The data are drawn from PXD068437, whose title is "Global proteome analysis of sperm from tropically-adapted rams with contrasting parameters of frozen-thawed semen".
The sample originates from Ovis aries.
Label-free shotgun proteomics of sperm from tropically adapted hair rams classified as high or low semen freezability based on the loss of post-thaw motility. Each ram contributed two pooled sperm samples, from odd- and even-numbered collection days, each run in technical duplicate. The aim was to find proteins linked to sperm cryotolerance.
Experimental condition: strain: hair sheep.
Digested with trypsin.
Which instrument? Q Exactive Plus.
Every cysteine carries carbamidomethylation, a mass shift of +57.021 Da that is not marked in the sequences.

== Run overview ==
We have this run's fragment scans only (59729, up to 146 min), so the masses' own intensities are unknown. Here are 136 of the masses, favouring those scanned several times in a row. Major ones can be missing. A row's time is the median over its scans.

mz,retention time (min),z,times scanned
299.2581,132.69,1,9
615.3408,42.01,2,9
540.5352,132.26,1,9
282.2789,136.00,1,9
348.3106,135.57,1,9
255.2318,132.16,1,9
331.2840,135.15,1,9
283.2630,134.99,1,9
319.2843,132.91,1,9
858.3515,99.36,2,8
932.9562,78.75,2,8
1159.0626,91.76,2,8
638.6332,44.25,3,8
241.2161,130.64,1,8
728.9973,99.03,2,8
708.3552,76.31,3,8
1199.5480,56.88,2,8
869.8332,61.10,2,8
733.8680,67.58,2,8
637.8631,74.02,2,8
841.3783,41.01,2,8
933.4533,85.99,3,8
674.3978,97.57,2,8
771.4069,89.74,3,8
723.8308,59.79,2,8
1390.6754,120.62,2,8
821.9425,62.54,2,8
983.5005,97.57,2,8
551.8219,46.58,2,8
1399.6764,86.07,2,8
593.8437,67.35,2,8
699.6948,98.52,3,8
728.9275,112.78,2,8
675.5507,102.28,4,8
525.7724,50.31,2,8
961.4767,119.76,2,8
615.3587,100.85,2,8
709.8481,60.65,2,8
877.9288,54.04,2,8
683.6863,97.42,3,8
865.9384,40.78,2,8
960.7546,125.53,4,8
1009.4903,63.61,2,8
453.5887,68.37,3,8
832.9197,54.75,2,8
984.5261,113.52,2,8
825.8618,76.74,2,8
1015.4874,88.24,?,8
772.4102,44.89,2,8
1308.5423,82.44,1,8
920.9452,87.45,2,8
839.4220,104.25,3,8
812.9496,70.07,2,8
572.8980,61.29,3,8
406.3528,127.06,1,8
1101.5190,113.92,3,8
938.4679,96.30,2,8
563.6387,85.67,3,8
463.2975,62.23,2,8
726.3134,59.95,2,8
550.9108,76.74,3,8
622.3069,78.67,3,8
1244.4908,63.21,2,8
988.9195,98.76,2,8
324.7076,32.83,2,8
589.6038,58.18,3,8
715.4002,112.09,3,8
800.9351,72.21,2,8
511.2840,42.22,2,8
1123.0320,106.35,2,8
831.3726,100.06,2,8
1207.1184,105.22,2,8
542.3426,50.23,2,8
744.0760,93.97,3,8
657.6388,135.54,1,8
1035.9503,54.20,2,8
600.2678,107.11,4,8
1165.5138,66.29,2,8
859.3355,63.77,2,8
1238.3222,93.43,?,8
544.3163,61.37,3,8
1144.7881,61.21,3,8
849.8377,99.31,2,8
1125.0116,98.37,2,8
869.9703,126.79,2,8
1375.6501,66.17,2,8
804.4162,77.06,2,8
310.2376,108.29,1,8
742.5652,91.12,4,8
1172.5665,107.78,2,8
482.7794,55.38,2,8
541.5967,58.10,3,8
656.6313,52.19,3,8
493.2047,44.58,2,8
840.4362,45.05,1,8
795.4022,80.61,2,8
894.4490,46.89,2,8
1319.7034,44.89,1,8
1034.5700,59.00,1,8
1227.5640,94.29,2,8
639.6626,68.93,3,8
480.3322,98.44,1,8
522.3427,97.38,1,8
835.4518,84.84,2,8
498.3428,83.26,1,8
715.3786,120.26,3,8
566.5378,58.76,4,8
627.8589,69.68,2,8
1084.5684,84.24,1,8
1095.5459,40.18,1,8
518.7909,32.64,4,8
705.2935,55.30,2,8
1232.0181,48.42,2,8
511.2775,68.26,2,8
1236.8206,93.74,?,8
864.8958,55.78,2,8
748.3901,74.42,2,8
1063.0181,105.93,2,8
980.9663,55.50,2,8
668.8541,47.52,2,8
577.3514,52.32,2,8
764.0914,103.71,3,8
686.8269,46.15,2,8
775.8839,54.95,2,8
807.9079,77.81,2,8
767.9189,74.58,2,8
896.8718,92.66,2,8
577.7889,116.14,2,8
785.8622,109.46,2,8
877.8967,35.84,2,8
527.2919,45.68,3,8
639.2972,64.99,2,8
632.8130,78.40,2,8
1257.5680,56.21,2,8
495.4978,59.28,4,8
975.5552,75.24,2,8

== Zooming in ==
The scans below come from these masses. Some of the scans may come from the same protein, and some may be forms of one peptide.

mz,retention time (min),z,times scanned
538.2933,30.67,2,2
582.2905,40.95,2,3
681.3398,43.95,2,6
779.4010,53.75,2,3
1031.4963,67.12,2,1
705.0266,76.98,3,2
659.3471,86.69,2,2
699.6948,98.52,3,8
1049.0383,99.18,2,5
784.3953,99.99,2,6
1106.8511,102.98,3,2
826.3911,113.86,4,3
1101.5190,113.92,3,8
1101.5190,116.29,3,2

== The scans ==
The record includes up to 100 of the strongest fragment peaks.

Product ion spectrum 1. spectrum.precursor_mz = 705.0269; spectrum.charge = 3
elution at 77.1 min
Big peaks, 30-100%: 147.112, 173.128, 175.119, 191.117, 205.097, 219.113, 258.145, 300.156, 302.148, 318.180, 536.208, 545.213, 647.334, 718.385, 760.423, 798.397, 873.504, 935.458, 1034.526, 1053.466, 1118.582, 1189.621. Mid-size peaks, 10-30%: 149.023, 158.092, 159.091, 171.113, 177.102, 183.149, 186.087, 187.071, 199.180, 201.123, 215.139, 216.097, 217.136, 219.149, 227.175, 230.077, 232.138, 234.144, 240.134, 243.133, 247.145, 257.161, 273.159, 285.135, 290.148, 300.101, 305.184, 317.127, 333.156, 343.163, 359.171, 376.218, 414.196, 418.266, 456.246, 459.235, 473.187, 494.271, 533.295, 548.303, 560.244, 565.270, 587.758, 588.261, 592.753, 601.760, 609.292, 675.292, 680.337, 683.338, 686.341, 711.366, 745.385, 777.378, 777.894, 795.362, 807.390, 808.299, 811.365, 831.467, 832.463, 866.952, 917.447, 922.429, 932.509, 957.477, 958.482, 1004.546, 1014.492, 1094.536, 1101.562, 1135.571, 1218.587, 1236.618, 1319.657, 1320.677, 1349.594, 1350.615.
Assignments: 147.11: y(1), 177.10: a(2), 205.10: b(2), 257.16: y(2)-H2O, 258.15: y(2)-NH3, 300.16: internal-LEG, 318.18: b(3), 376.22: y(3), 548.30: y(5), 711.37: y(6), 745.39: y(14)-CH4SO^2+, 777.38: y(14)^2+, 798.40: y(7), 917.45: y(8)-H2O, 935.46: y(8), 1034.53: y(9), 1135.57: y(10), 1236.62: y(11), 1319.66: y(12)-CH4SO
Peptide matches:
- FGILEGLM(ox)TTVHSYTATQK, probability 99%
Source protein: Glyceraldehyde-3-phosphate dehydrogenase (JEQ12_005215, A0A6P7EQ24)

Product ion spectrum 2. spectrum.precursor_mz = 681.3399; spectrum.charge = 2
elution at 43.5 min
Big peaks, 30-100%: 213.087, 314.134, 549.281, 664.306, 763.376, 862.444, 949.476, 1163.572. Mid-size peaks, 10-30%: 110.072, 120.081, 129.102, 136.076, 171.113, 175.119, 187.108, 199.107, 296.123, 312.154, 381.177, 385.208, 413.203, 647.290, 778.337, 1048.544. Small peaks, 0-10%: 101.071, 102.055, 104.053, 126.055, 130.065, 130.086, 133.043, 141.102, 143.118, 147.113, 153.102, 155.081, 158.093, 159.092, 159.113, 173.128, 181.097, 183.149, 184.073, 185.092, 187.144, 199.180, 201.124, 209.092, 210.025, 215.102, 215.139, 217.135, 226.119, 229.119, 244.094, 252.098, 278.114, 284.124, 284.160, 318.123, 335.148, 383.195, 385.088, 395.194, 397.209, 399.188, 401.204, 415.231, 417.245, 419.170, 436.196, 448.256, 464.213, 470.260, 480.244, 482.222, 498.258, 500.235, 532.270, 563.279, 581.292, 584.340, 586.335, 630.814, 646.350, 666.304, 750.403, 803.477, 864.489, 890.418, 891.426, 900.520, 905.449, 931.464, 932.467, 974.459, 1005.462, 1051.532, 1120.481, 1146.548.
Assignments: 133.04: Imm-C(cam), 158.09: y(1)-NH3, 159.11: internal-VS-CO, 171.11: a(2), 175.12: y(1), 181.10: b(2)-H2O, 185.09: internal-PD-CO, 187.11: internal-VS, 187.14: internal-LT-CO, 199.11: b(2), 201.12: internal-DL-CO, 213.09: internal-PD, 215.10: internal-DV, 215.14: internal-LT, 229.12: internal-DL, 296.12: b(3)-H2O, 312.15: internal-PDV, 314.13: b(3), 318.12: y(2)-NH3, 335.15: y(2), 385.21: a(4), 395.19: b(4)-H2O, 399.19: internal-PDVS, 401.20: internal-DVSV, 413.20: b(4), 419.17: y(3)-NH3, 436.20: y(3), 482.22: b(5)-H2O, 498.26: internal-PDVSV, 500.24: b(5), 549.28: y(4), 581.29: b(6)-H2O, 630.81: y(11)^2+, 664.31: y(5), 763.38: y(6), 862.44: y(7), 931.46: y(8)-H2O, 932.47: y(8)-H2O isotope, 949.48: y(8), 1048.54: y(9), 1146.55: y(10)-NH3, 1163.57: y(10)
Peptide matches:
- TPDVSVVDLTCR, probability 99%
Source protein: Glyceraldehyde-3-phosphate dehydrogenase (JEQ12_005215, A0A6P7EQ24)

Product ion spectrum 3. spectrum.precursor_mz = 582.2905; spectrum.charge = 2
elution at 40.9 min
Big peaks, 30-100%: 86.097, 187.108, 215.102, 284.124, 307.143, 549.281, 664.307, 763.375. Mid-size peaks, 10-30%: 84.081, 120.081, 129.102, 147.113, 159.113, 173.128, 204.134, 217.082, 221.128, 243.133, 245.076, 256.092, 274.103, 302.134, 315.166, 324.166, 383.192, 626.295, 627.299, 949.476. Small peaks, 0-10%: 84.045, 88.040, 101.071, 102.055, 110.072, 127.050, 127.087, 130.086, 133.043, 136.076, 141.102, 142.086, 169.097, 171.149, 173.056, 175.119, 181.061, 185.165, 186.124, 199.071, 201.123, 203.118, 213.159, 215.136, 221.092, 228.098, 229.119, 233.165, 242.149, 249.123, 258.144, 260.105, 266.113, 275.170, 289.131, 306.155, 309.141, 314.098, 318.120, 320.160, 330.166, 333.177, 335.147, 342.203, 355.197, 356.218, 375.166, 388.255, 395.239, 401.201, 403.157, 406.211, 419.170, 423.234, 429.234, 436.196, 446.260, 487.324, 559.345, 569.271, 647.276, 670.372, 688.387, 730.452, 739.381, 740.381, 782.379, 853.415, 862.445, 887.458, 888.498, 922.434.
Relative to scan 2, this peptide measures about 198.10 Da lighter. Recurring here: that scan's y(1), y(2), y(3), y(4), y(5), y(6), y(7) and y(8). Moved by the same mass: scan 2's b(4) to 215.10 (b(2) here), b(5) to 302.13 (b(3) here).
Assignments: 86.10: Imm-L/I, 88.04: a(1), 133.04: Imm-C(cam), 175.12: y(1), 187.11: a(2), 201.12: internal-DL-CO, 215.10: b(2), 229.12: internal-DL, 284.12: b(3)-H2O, 302.13: b(3), 318.12: y(2)-NH3, 330.17: internal-DLT, 335.15: y(2), 375.17: internal-LTC, 383.19: b(4)-H2O, 401.20: b(4), 419.17: y(3)-NH3, 429.23: internal-VDLT, 436.20: y(3), 549.28: y(4), 647.28: y(5)-NH3, 664.31: y(5), 763.38: y(6), 862.45: y(7), 949.48: y(8)
Peptide matches:
- DVSVVDLTCR, probability 99%
Source protein: Glyceraldehyde-3-phosphate dehydrogenase (JEQ12_005215, A0A6P7EQ24)

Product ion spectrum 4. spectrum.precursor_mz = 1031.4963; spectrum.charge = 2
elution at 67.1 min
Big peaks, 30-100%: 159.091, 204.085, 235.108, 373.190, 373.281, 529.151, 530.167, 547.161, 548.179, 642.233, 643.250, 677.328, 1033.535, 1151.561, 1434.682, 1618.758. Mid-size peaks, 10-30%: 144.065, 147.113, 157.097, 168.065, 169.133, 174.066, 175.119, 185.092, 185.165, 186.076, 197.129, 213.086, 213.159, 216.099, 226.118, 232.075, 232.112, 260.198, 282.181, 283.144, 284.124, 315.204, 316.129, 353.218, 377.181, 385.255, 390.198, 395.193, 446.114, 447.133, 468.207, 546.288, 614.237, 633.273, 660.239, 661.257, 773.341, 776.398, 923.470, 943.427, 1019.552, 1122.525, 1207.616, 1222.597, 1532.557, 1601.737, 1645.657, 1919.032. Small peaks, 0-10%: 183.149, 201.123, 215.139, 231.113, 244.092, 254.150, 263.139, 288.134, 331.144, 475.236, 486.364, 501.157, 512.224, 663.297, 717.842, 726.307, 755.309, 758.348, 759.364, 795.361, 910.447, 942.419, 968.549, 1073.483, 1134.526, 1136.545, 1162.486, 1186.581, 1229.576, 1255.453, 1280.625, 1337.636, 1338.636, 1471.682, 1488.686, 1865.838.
Assignments: 147.11: y(1), 185.17: a(2), 213.16: b(2), 284.12: internal-PDA, 373.19: b(3), 390.20: y(3), 468.21: internal-PSPDA, 475.24: internal-PMFV, 546.29: y(5), 663.30: internal-PMFVMG, 677.33: y(6), 717.84: y(13)^2+, 759.36: y(7)-NH3, 776.40: y(7), 923.47: y(8), 1134.53: y(10)-NH3, 1151.56: y(10), 1222.60: y(11), 1337.64: y(12), 1338.64: y(12) isotope, 1434.68: y(13), 1601.74: y(15)-NH3, 1618.76: y(15)
Peptide matches:
- VICAPSPDAPMFVMGVNEK, probability 99%
Source protein: Glyceraldehyde-3-phosphate dehydrogenase (JEQ12_005215, A0A6P7EQ24)

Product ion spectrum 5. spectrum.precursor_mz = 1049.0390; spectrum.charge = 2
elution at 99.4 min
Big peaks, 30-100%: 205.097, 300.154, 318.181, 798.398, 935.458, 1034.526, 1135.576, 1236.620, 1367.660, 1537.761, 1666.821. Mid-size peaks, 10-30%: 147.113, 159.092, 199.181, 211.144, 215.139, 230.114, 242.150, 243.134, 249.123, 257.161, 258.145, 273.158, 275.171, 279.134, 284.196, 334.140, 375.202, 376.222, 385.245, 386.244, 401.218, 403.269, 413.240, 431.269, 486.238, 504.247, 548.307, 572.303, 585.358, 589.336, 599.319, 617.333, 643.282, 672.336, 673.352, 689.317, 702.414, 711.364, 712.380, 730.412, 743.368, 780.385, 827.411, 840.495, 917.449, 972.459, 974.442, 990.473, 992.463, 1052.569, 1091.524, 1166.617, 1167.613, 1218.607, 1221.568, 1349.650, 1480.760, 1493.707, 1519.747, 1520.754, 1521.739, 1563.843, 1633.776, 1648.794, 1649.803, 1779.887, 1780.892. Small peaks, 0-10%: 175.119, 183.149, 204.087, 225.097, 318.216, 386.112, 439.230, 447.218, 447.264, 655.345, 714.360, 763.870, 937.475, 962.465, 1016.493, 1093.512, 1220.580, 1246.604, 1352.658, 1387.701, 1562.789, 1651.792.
Compared with scan 1, this peptide measures about 16.00 Da lighter. Recurring here: that scan's y(3), y(5), y(6), y(7), y(8), y(9), y(10) and y(11).
Assignments: 147.11: y(1), 205.10: b(2), 215.14: internal-LE-CO, 225.10: internal-HS, 230.11: internal-TQ, 243.13: internal-LE, 257.16: y(2)-H2O, 258.15: y(2)-NH3, 275.17: y(2), 284.20: internal-GIL, 300.15: internal-LEG, 318.18: b(3), 376.22: y(3), 403.27: a(4), 413.24: internal-GILE, 431.27: b(4), 439.23: internal-TTVH, 447.26: y(4), 548.31: y(5), 589.34: a(6), 599.32: b(6)-H2O, 617.33: b(6), 702.41: a(7), 711.36: y(6), 730.41: b(7), 780.39: y(7)-H2O, 798.40: y(7), 917.45: y(8)-H2O, 935.46: y(8), 1034.53: y(9), 1135.58: y(10), 1218.61: y(11)-H2O, 1236.62: y(11), 1349.65: y(12)-H2O, 1367.66: y(12), 1480.76: y(13), 1519.75: y(14)-H2O, 1520.75: y(14)-NH3, 1537.76: y(14), 1648.79: y(15)-H2O, 1649.80: y(15)-NH3, 1666.82: y(15), 1779.89: y(16), 1780.89: y(16) isotope
Peptide matches:
- FGILEGLMTTVHSYTATQK, probability 99%
Source protein: Glyceraldehyde-3-phosphate dehydrogenase (JEQ12_005215, A0A6P7EQ24)

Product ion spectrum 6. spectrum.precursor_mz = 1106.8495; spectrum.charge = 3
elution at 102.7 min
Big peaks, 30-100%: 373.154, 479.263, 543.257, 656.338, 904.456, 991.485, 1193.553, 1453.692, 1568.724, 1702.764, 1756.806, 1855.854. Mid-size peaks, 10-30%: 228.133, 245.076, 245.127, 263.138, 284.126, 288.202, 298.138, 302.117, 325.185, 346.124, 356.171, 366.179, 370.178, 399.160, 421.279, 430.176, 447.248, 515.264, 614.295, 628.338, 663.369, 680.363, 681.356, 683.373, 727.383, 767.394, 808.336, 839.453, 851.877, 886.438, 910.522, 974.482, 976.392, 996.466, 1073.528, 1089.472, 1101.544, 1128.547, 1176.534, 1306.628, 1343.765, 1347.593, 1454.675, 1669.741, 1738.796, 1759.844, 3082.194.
Assignments: 245.08: internal-ED, 302.12: b(3), 346.12: internal-TED, 366.18: b(5)-CH4SO, 373.15: b(4), 399.16: internal-SHSS, 430.18: b(5), 479.26: b(6)-CH4SO, 515.26: a(6), 543.26: b(6), 656.34: b(7), 680.36: y(6), 727.38: b(8), 767.39: y(7), 886.44: y(8)-H2O, 904.46: y(8), 991.49: b(10), 1089.47: y(10)-NH3, 1176.53: y(11)-NH3, 1193.55: y(11), 1306.63: y(12), 1453.69: y(13), 1568.72: y(14), 1738.80: y(16)-H2O, 1756.81: y(16), 1855.85: y(17)
Peptide matches:
- GPM(ox)AGILAYTEDEVVSTDFLSDSHSSIFDAK, probability 98%
Source protein: Glyceraldehyde-3-phosphate dehydrogenase (JEQ12_005215, A0A6P7EQ24)

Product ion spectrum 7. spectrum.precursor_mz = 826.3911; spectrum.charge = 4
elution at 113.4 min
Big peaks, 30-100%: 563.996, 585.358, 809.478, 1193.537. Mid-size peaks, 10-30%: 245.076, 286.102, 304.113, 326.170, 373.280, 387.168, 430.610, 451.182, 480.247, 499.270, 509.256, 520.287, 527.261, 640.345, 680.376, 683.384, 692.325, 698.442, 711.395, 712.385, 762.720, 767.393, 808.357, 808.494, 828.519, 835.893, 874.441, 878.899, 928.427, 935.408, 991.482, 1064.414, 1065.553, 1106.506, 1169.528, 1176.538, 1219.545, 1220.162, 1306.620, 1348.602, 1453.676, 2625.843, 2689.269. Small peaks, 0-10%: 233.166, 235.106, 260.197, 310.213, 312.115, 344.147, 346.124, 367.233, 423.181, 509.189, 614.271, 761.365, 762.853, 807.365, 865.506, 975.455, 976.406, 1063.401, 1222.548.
Against scan 6, this peptide measures about 15.99 Da lighter. Shared peaks include that scan's y(7), y(11), y(12) and y(13). Moved by the same mass: scan 6's b(6) to 527.26, b(7) to 640.35.
Assignments: 286.10: internal-STD-H2O, 304.11: internal-STD, 346.12: internal-TED, 451.18: internal-STDF, 480.25: y(4), 499.27: a(6), 509.19: internal-YTED, 509.26: b(6)-H2O, 527.26: b(6), 640.35: b(7), 767.39: y(7), 874.44: b(9), 878.90: y(16)^2+, 928.43: y(17)^2+, 991.48: y(9), 1106.51: y(10), 1193.54: y(11), 1219.55: b(12), 1306.62: y(12), 1348.60: b(13), 1453.68: y(13)
Peptide matches:
- GPMAGILAYTEDEVVSTDFLSDSHSSIFDAK, probability 99%
Source protein: Glyceraldehyde-3-phosphate dehydrogenase (JEQ12_005215, A0A6P7EQ24)

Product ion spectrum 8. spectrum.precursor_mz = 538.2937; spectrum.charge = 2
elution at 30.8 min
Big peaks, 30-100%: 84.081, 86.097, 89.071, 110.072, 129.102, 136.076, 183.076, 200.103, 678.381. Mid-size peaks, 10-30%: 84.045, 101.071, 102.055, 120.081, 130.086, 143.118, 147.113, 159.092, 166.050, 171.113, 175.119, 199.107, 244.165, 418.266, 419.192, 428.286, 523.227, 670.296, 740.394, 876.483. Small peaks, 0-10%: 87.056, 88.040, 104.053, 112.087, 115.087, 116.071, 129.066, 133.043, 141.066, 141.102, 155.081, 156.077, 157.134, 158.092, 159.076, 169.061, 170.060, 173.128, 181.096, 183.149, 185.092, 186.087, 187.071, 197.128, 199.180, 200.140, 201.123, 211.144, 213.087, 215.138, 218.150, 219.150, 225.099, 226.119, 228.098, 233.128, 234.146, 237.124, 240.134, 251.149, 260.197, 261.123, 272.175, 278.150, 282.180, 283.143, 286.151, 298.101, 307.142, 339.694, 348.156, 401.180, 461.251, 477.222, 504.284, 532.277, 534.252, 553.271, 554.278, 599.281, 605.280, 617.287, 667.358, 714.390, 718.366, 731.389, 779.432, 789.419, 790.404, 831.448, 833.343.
Assignments: 84.05: Imm-Q-NH3, 84.08: Imm-K-NH3, 86.10: Imm-L/I, 101.07: Imm-Q, 129.10: y(1)-H2O, 130.09: y(1)-NH3, 136.08: Imm-Y, 147.11: y(1), 183.08: b(2)-NH3, 200.10: b(2), 260.20: y(2), 339.69: y(6)^2+, 348.16: internal-PYS, 418.27: y(4), 419.19: internal-PYSA, 532.28: internal-PYSAI, 678.38: y(6), 779.43: y(7), 876.48: y(8)
Peptide matches:
- AQPTPYSAIK, probability 99%
Source protein: Glyceraldehyde-3-phosphate dehydrogenase (JEQ12_005215, A0A6P7EQ24)

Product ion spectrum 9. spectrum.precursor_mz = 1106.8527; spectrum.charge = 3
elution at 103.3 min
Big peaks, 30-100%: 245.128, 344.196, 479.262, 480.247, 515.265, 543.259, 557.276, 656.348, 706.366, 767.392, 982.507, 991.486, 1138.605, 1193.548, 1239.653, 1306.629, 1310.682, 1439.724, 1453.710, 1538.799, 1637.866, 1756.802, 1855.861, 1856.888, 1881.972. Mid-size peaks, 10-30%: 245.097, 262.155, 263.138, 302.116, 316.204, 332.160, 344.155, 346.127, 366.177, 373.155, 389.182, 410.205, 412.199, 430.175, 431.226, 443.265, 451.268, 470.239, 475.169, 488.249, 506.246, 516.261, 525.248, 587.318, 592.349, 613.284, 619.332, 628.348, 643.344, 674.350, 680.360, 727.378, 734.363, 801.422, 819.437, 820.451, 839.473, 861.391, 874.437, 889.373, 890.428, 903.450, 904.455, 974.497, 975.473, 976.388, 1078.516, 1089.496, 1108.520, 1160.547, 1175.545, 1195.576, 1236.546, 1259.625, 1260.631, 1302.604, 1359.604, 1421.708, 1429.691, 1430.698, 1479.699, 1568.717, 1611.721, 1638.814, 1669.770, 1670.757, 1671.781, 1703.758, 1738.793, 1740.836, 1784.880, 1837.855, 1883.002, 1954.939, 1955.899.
The same precursor as scan 6. Recurring here: scan 6's y(7), y(8), y(11), y(12), y(13), y(14), y(16) and y(17).
Assignments: 302.12: b(3), 346.13: internal-TED, 366.18: b(5)-CH4SO, 373.16: b(4), 389.18: internal-M(ox)AGI, 430.18: b(5), 475.17: internal-TEDE, 479.26: b(6)-CH4SO, 480.25: y(4), 515.27: a(6), 525.25: b(6)-H2O, 543.26: b(6), 592.35: b(7)-CH4SO, 628.35: a(7), 656.35: b(7), 680.36: y(6), 727.38: b(8), 767.39: y(7), 890.43: b(9), 904.46: y(8), 991.49: b(10), 1089.50: y(10)-NH3, 1175.55: y(11)-H2O, 1193.55: y(11), 1306.63: y(12), 1453.71: y(13), 1568.72: y(14), 1669.77: y(15), 1738.79: y(16)-H2O, 1756.80: y(16), 1837.86: y(17)-H2O, 1855.86: y(17), 1954.94: y(18)
Peptide matches:
- GPM(ox)AGILAYTEDEVVSTDFLSDSHSSIFDAK, probability 98%
Source protein: Glyceraldehyde-3-phosphate dehydrogenase (JEQ12_005215, A0A6P7EQ24)
Looks chimeric with: SVGSPFVVEATGVYLSLEETK, 2+, precursor 1106.57. Ions: 506.25: y(4), 619.33: y(5), 674.35: b(7), 706.37: y(6), 982.51: y(8), 1138.61: y(10), 1239.65: y(11), 1310.68: y(12), 1439.72: y(13), 1538.80: y(14), 1637.87: y(15), 1881.97: y(17)

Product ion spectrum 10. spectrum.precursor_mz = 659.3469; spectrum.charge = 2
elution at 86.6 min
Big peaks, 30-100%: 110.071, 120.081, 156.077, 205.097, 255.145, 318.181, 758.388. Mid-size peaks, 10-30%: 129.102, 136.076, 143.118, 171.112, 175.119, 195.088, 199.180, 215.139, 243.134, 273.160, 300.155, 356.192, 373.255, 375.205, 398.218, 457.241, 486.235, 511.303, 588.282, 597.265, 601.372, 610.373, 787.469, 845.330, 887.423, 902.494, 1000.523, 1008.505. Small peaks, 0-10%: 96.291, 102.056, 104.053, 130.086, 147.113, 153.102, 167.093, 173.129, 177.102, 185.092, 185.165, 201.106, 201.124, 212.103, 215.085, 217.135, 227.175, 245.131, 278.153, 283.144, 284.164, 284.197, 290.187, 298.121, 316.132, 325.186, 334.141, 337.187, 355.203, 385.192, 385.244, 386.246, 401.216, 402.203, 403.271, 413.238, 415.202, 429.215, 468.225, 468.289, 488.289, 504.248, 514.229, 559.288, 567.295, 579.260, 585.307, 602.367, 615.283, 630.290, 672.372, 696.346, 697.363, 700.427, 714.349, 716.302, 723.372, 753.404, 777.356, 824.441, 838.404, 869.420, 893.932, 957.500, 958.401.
Compared with scan 5, this peptide measures about 779.38 Da lighter. Recurring here: scan 5's b(2) and b(3). Shifted by that mass: that scan's y(8) to 156.08 (y(1) here), y(9) to 255.15 (y(2) here), y(10) to 356.19 (y(3) here), y(11) to 457.24 (y(4) here), y(12) to 588.28 (y(5) here).
Assignments: 102.06: Imm-E, 104.05: Imm-M, 110.07: Imm-H, 120.08: Imm-F, 143.12: internal-GI-CO, 156.08: y(1), 171.11: internal-GI, 173.13: internal-TV-CO, 177.10: a(2), 199.18: internal-IL-CO, 201.12: internal-TV, 205.10: b(2), 215.14: internal-LE-CO, 217.14: internal-LM-CO, 227.18: internal-IL, 243.13: internal-LE, 245.13: internal-LM, 255.15: y(2), 284.20: internal-GIL, 290.19: a(3), 300.16: internal-LEG, 316.13: internal-MTT-H2O, 318.18: b(3), 334.14: internal-MTT, 356.19: y(3), 413.24: internal-GILE, 457.24: y(4), 588.28: y(5), 758.39: y(7), 869.42: y(8)-H2O, 887.42: y(8)
Peptide matches:
- FGILEGLMTTVH, probability 99%
Source protein: Glyceraldehyde-3-phosphate dehydrogenase (JEQ12_005215, A0A6P7EQ24)

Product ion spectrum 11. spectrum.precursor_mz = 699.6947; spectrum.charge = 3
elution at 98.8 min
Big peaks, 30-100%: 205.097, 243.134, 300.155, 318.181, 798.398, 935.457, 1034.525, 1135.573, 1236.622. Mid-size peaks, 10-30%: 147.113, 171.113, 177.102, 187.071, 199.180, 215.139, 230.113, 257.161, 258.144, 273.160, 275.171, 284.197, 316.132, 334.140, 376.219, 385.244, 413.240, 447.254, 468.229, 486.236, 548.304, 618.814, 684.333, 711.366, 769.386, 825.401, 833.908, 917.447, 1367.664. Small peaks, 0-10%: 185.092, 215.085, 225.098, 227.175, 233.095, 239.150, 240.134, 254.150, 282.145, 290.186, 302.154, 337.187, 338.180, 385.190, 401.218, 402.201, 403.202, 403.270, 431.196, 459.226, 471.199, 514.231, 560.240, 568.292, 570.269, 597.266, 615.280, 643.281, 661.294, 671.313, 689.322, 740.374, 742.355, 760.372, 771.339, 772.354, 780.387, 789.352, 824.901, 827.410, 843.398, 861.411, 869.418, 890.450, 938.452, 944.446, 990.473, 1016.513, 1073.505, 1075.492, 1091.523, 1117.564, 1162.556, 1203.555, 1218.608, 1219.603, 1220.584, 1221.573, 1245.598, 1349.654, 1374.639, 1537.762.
Same neutral mass as scan 5, in a different charge state. Recurring here: scan 5's y(6), y(7), y(8), y(9), y(10), y(11), y(12) and y(14).
Assignments: 147.11: y(1), 171.11: internal-GI, 177.10: a(2), 187.07: internal-EG, 199.18: internal-IL-CO, 205.10: b(2), 215.09: internal-MT-H2O, 215.14: internal-LE-CO, 225.10: internal-HS, 227.18: internal-IL, 230.11: internal-TQ, 233.10: internal-MT, 243.13: internal-LE, 257.16: y(2)-H2O, 258.14: y(2)-NH3, 275.17: y(2), 282.15: internal-LEG-H2O, 284.20: internal-GIL, 290.19: a(3), 300.16: internal-LEG, 302.15: internal-GLM, 316.13: internal-MTT-H2O, 318.18: b(3), 334.14: internal-MTT, 338.18: internal-TVH, 376.22: y(3), 402.20: internal-TATQ, 403.20: internal-GLMT, 413.24: internal-GILE, 431.20: internal-EGLM, 447.25: y(4), 459.23: y(8)-H2O^2+, 468.23: y(8)^2+, 548.30: y(5), 568.29: y(10)^2+, 618.81: y(11)^2+, 684.33: y(12)^2+, 711.37: y(6), 769.39: y(14)^2+, 780.39: y(7)-H2O, 798.40: y(7), 824.90: y(15)-H2O^2+, 825.40: y(15)-NH3^2+, 833.91: y(15)^2+, 890.45: y(16)^2+, 917.45: y(8)-H2O, 935.46: y(8), 1016.51: y(9)-H2O, 1034.53: y(9), 1117.56: y(10)-H2O, 1135.57: y(10), 1218.61: y(11)-H2O, 1219.60: y(11)-NH3, 1236.62: y(11), 1349.65: y(12)-H2O, 1367.66: y(12), 1537.76: y(14)
Peptide matches:
- FGILEGLMTTVHSYTATQK, probability 99%
Source protein: Glyceraldehyde-3-phosphate dehydrogenase (JEQ12_005215, A0A6P7EQ24)

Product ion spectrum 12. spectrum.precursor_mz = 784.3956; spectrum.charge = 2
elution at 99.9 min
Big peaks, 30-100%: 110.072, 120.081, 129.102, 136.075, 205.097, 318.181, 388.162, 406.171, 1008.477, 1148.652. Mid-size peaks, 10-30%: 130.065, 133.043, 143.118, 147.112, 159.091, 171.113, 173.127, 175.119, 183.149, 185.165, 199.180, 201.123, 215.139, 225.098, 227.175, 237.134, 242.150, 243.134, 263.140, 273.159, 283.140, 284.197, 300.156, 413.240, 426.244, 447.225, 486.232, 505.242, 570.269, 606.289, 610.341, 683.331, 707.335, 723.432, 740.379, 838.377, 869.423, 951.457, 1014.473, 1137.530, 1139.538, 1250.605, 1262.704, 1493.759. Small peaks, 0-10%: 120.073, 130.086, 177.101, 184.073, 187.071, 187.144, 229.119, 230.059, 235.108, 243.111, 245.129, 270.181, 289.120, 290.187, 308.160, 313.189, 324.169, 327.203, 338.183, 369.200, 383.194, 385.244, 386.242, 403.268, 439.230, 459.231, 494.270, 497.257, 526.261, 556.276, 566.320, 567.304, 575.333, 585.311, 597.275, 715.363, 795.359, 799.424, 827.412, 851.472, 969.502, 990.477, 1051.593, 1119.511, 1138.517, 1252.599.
Relative to scan 10, the neutral mass is about 250.10 Da heavier. Recurring here: scan 10's b(2) and b(3). Moved by the same mass: that scan's y(1) to 406.17 (y(3) here), y(2) to 505.24 (y(4) here), y(3) to 606.29 (y(5) here), y(4) to 707.34 (y(6) here), y(5) to 838.38 (y(7) here).
Assignments: 110.07: Imm-H, 120.08: Imm-F, 136.08: Imm-Y, 177.10: a(2), 205.10: b(2), 284.20: internal-GIL, 290.19: a(3), 300.16: internal-LEG, 318.18: b(3), 338.18: internal-TVH, 388.16: y(3)-H2O, 406.17: y(3), 413.24: internal-GILE, 439.23: internal-TTVH, 447.23: internal-LMTT, 505.24: y(4), 606.29: y(5), 707.34: y(6), 838.38: y(7), 951.46: y(8), 990.48: y(9)-H2O, 1008.48: y(9), 1119.51: y(10)-H2O, 1137.53: y(10), 1250.61: y(11)
Peptide matches:
- FGILEGLMTTVHSY, probability 99%
Source protein: Glyceraldehyde-3-phosphate dehydrogenase (JEQ12_005215, A0A6P7EQ24)

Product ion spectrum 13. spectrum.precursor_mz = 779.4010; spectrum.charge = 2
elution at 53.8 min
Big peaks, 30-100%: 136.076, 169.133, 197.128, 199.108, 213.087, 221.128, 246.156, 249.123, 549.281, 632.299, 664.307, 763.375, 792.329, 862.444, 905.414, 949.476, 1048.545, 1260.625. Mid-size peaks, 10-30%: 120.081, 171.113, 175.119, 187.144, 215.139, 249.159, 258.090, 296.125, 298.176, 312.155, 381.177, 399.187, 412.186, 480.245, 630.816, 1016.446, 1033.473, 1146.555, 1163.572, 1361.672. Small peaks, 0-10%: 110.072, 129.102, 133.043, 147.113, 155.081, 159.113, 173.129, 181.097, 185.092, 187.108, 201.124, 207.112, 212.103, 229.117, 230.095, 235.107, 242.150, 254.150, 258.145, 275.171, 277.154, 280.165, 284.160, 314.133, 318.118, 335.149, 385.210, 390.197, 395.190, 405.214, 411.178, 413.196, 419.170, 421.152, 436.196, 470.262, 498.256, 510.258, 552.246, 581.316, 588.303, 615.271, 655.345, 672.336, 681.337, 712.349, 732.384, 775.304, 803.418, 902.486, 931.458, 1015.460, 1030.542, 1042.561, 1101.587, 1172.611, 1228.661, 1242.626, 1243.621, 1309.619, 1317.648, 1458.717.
Relative to scan 2, this peptide measures about 196.12 Da heavier. The peaks in common include scan 2's y(4), y(5), y(6), y(7), y(8), y(9), y(10) and y(11)^2+. Shifted by that mass: that scan's b(3) to 510.26 (b(5) here).
Assignments: 133.04: Imm-C(cam), 159.11: internal-VS-CO, 169.13: a(2), 171.11: internal-PT-CO, 175.12: y(1), 181.10: internal-PT-H2O, 185.09: internal-PD-CO, 187.11: internal-VS, 187.14: internal-LT-CO, 197.13: b(2), 199.11: internal-PT, 201.12: internal-DL-CO, 213.09: internal-PD, 215.14: internal-LT, 229.12: internal-DL, 280.17: b(3)-H2O, 296.13: internal-TPD-H2O, 298.18: b(3), 312.16: internal-PDV, 314.13: internal-TPD, 335.15: y(2), 399.19: internal-PDVS, 419.17: y(3)-NH3, 436.20: y(3), 498.26: internal-PDVSV, 510.26: b(5), 549.28: y(4), 630.82: y(11)^2+, 664.31: y(5), 672.34: y(12)-H2O^2+, 681.34: y(12)^2+, 763.38: y(6), 862.44: y(7), 931.46: y(8)-H2O, 949.48: y(8), 1030.54: y(9)-H2O, 1048.55: y(9), 1163.57: y(10), 1260.63: y(11), 1361.67: y(12), 1458.72: y(13)
Peptide matches:
- VPTPDVSVVDLTCR, probability 99%
Source protein: Glyceraldehyde-3-phosphate dehydrogenase (JEQ12_005215, A0A6P7EQ24)
Looks chimeric with: TFYLQLCPSSDAR, 2+, precursor 779.37. Ions: 246.16: y(2), 249.12: b(2), 412.19: b(3), 632.30: y(6), 792.33: y(7), 905.41: y(8), 1033.47: y(9), 1146.56: y(10), 1309.62: y(11)

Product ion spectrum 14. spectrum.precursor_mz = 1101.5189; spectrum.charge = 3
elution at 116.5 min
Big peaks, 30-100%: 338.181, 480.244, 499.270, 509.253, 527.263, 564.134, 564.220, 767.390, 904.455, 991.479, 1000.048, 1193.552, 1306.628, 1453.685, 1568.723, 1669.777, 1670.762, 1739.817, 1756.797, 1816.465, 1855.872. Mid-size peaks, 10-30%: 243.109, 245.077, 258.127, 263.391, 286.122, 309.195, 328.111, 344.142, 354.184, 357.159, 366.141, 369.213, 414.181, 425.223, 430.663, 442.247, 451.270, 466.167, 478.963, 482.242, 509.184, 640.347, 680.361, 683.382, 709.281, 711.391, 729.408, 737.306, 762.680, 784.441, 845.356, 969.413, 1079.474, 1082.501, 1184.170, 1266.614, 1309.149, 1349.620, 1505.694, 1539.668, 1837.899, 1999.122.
The same neutral mass as scan 7, at another charge, but 3 min later. Recurring here: scan 7's b(6), b(7), y(4), y(7), y(9), y(11), y(12) and y(13).
Assignments: 245.08: internal-ED, 258.13: a(3), 286.12: b(3), 344.14: internal-DEV, 357.16: b(4), 414.18: b(5), 480.24: y(4), 499.27: a(6), 509.18: internal-YTED, 509.25: b(6)-H2O, 527.26: b(6), 640.35: b(7), 680.36: y(6), 711.39: b(8), 767.39: y(7), 904.46: y(8), 991.48: y(9), 1193.55: y(11), 1306.63: y(12), 1453.69: y(13), 1568.72: y(14), 1669.78: y(15), 1756.80: y(16), 1855.87: y(17)
Peptide matches:
- GPMAGILAYTEDEVVSTDFLSDSHSSIFDAK, probability 99%
Source protein: Glyceraldehyde-3-phosphate dehydrogenase (JEQ12_005215, A0A6P7EQ24)

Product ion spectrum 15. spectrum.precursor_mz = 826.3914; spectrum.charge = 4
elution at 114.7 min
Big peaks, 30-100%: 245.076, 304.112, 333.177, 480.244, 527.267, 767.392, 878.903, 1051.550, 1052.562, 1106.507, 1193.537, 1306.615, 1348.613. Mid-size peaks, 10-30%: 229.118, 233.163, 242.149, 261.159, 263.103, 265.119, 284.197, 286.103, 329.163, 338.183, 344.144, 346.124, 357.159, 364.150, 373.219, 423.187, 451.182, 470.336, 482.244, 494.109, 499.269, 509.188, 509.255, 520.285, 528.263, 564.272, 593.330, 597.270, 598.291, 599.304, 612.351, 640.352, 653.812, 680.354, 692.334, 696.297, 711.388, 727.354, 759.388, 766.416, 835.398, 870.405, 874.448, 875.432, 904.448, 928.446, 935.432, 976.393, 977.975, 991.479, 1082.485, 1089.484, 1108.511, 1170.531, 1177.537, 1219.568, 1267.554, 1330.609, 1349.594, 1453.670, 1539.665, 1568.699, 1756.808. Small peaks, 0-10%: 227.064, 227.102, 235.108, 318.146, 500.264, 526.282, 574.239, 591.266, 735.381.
The same precursor as scan 7. Shared peaks include that scan's y(7), y(9), y(10), y(11), y(12), y(13), y(16)^2+ and y(17)^2+.
Assignments: 227.06: internal-ED-H2O, 229.12: internal-EV, 233.16: internal-FL-CO, 235.11: internal-AY, 242.15: internal-AGI, 245.08: internal-ED, 261.16: internal-FL, 263.10: internal-DF, 265.12: internal-YT, 284.20: internal-GIL, 286.10: internal-STD-H2O, 304.11: internal-STD, 329.16: a(4), 333.18: y(3), 344.14: internal-DEV, 346.12: internal-TED, 357.16: b(4), 364.15: internal-TDF, 451.18: internal-STDF, 480.24: y(4), 499.27: a(6), 509.19: internal-YTED, 509.26: b(6)-H2O, 527.27: b(6), 593.33: y(5), 597.27: y(11)^2+, 612.35: a(7), 640.35: b(7), 653.81: y(12)^2+, 680.35: y(6), 711.39: b(8), 727.35: y(13)^2+, 767.39: y(7), 835.40: y(15)^2+, 870.41: y(16)-NH3^2+, 874.45: b(9), 878.90: y(16)^2+, 904.45: y(8), 928.45: y(17)^2+, 977.98: y(18)^2+, 991.48: y(9), 1089.48: y(10)-NH3, 1106.51: y(10), 1193.54: y(11), 1219.57: b(12), 1306.62: y(12), 1330.61: b(13)-H2O, 1348.61: b(13), 1453.67: y(13), 1568.70: y(14), 1756.81: y(16)
Peptide matches:
- GPMAGILAYTEDEVVSTDFLSDSHSSIFDAK, probability 99%
Source protein: Glyceraldehyde-3-phosphate dehydrogenase (JEQ12_005215, A0A6P7EQ24)

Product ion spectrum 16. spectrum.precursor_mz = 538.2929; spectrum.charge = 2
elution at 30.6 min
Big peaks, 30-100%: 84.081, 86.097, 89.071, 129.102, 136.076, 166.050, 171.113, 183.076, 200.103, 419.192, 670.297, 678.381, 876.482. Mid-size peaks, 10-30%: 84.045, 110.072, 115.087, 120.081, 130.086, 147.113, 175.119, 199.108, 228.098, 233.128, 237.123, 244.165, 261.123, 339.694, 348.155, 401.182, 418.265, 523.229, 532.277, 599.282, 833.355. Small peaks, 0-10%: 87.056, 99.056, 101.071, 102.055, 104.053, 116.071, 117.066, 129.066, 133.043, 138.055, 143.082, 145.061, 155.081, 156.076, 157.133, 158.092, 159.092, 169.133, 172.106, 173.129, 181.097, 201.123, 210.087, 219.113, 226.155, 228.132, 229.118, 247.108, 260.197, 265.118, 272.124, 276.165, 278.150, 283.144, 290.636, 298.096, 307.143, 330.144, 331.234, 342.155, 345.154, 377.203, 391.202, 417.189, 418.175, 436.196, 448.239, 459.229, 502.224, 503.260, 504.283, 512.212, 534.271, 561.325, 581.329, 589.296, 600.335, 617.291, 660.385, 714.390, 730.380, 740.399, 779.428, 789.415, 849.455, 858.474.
Same precursor as scan 8 and at about the same time. The peaks in common include that scan's b(2), y(1), y(2), y(4), y(6), y(6)^2+, y(7) and y(8).
Assignments: 84.05: Imm-Q-NH3, 84.08: Imm-K-NH3, 86.10: Imm-L/I, 101.07: Imm-Q, 129.10: y(1)-H2O, 130.09: y(1)-NH3, 136.08: Imm-Y, 147.11: y(1), 172.11: a(2), 183.08: b(2)-NH3, 200.10: b(2), 260.20: y(2), 330.14: internal-PYS-H2O, 331.23: y(3), 339.69: y(6)^2+, 348.16: internal-PYS, 418.27: y(4), 419.19: internal-PYSA, 532.28: internal-PYSAI, 581.33: y(5), 617.29: internal-PTPYSA, 678.38: y(6), 779.43: y(7), 858.47: y(8)-H2O, 876.48: y(8)
Peptide matches:
- AQPTPYSAIK, probability 99%
Source protein: Glyceraldehyde-3-phosphate dehydrogenase (JEQ12_005215, A0A6P7EQ24)

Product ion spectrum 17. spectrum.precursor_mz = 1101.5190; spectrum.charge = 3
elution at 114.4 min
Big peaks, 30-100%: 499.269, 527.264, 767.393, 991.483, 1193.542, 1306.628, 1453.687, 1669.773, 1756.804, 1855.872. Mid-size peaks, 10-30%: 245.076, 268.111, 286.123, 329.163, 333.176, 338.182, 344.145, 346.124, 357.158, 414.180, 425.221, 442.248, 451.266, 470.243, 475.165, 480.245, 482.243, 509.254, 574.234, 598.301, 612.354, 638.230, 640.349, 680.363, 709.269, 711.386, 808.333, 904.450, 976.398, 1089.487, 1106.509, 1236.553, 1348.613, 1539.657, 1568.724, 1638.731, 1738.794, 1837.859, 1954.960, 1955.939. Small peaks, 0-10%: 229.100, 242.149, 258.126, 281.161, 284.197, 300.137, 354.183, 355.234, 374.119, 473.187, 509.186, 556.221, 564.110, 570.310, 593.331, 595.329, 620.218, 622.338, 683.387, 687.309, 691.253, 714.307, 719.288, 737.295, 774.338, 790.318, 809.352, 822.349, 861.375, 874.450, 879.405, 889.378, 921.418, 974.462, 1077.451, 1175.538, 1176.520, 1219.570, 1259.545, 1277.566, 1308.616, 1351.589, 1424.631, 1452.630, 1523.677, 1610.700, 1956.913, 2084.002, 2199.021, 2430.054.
Same neutral mass as scan 7, in a different charge state. Recurring here: scan 7's b(13), y(4), y(7), y(9), y(10), y(11), y(12) and y(13).
Assignments: 229.10: internal-PM, 242.15: internal-AGI, 245.08: internal-ED, 258.13: a(3), 268.11: b(3)-H2O, 284.20: internal-GIL, 286.12: b(3), 300.14: internal-PMA, 329.16: a(4), 333.18: y(3), 344.15: internal-DEV, 346.12: internal-TED, 355.23: internal-AGIL, 357.16: b(4), 374.12: internal-EDE, 414.18: b(5), 470.24: internal-PMAGI, 473.19: internal-EDEV, 475.17: internal-TEDE, 480.25: y(4), 499.27: a(6), 509.19: internal-YTED, 509.25: b(6)-H2O, 527.26: b(6), 593.33: y(5), 612.35: a(7), 622.34: b(7)-H2O, 640.35: b(7), 680.36: y(6), 683.39: a(8), 711.39: b(8), 767.39: y(7), 874.45: b(9), 904.45: y(8), 974.46: y(9)-NH3, 991.48: y(9), 1089.49: y(10)-NH3, 1106.51: y(10), 1175.54: y(11)-H2O, 1176.52: y(11)-NH3, 1193.54: y(11), 1219.57: b(12), 1306.63: y(12), 1348.61: b(13), 1453.69: y(13), 1568.72: y(14), 1669.77: y(15), 1738.79: y(16)-H2O, 1756.80: y(16), 1837.86: y(17)-H2O, 1855.87: y(17), 1954.96: y(18), 2084.00: y(19), 2199.02: y(20)
Peptide matches:
- GPMAGILAYTEDEVVSTDFLSDSHSSIFDAK, probability 99%
Source protein: Glyceraldehyde-3-phosphate dehydrogenase (JEQ12_005215, A0A6P7EQ24)

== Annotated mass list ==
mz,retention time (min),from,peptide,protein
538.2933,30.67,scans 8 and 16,AQPTPYSAIK,Glyceraldehyde-3-phosphate dehydrogenase (A0A6P7EQ24)
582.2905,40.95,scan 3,DVSVVDLTCR,Glyceraldehyde-3-phosphate dehydrogenase (A0A6P7EQ24)
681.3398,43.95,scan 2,TPDVSVVDLTCR,Glyceraldehyde-3-phosphate dehydrogenase (A0A6P7EQ24)
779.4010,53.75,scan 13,VPTPDVSVVDLTCR,Glyceraldehyde-3-phosphate dehydrogenase (A0A6P7EQ24)
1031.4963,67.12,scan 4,VICAPSPDAPMFVMGVNEK,Glyceraldehyde-3-phosphate dehydrogenase (A0A6P7EQ24)
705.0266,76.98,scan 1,FGILEGLM(ox)TTVHSYTATQK,Glyceraldehyde-3-phosphate dehydrogenase (A0A6P7EQ24)
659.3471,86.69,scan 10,FGILEGLMTTVH,Glyceraldehyde-3-phosphate dehydrogenase (A0A6P7EQ24)
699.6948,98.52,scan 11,FGILEGLMTTVHSYTATQK,Glyceraldehyde-3-phosphate dehydrogenase (A0A6P7EQ24)
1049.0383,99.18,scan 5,FGILEGLMTTVHSYTATQK,Glyceraldehyde-3-phosphate dehydrogenase (A0A6P7EQ24)
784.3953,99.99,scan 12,FGILEGLMTTVHSY,Glyceraldehyde-3-phosphate dehydrogenase (A0A6P7EQ24)
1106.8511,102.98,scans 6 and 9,GPM(ox)AGILAYTEDEVVSTDFLSDSHSSIFDAK,Glyceraldehyde-3-phosphate dehydrogenase (A0A6P7EQ24)
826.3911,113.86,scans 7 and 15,GPMAGILAYTEDEVVSTDFLSDSHSSIFDAK,Glyceraldehyde-3-phosphate dehydrogenase (A0A6P7EQ24)
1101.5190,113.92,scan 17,GPMAGILAYTEDEVVSTDFLSDSHSSIFDAK,Glyceraldehyde-3-phosphate dehydrogenase (A0A6P7EQ24)
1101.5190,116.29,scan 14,GPMAGILAYTEDEVVSTDFLSDSHSSIFDAK,Glyceraldehyde-3-phosphate dehydrogenase (A0A6P7EQ24)

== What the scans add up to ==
- Scans 1, 2, 3, 4, 5, 6, 7, 8, 9, 10, 11, 12, 13, 14, 15, 16 and 17: 9 peptides of Glyceraldehyde-3-phosphate dehydrogenase (JEQ12_005215, A0A6P7EQ24). These scans cover residues 186-204, 235-253, 302-315, 317-326 and 335-365 of its 403 residues.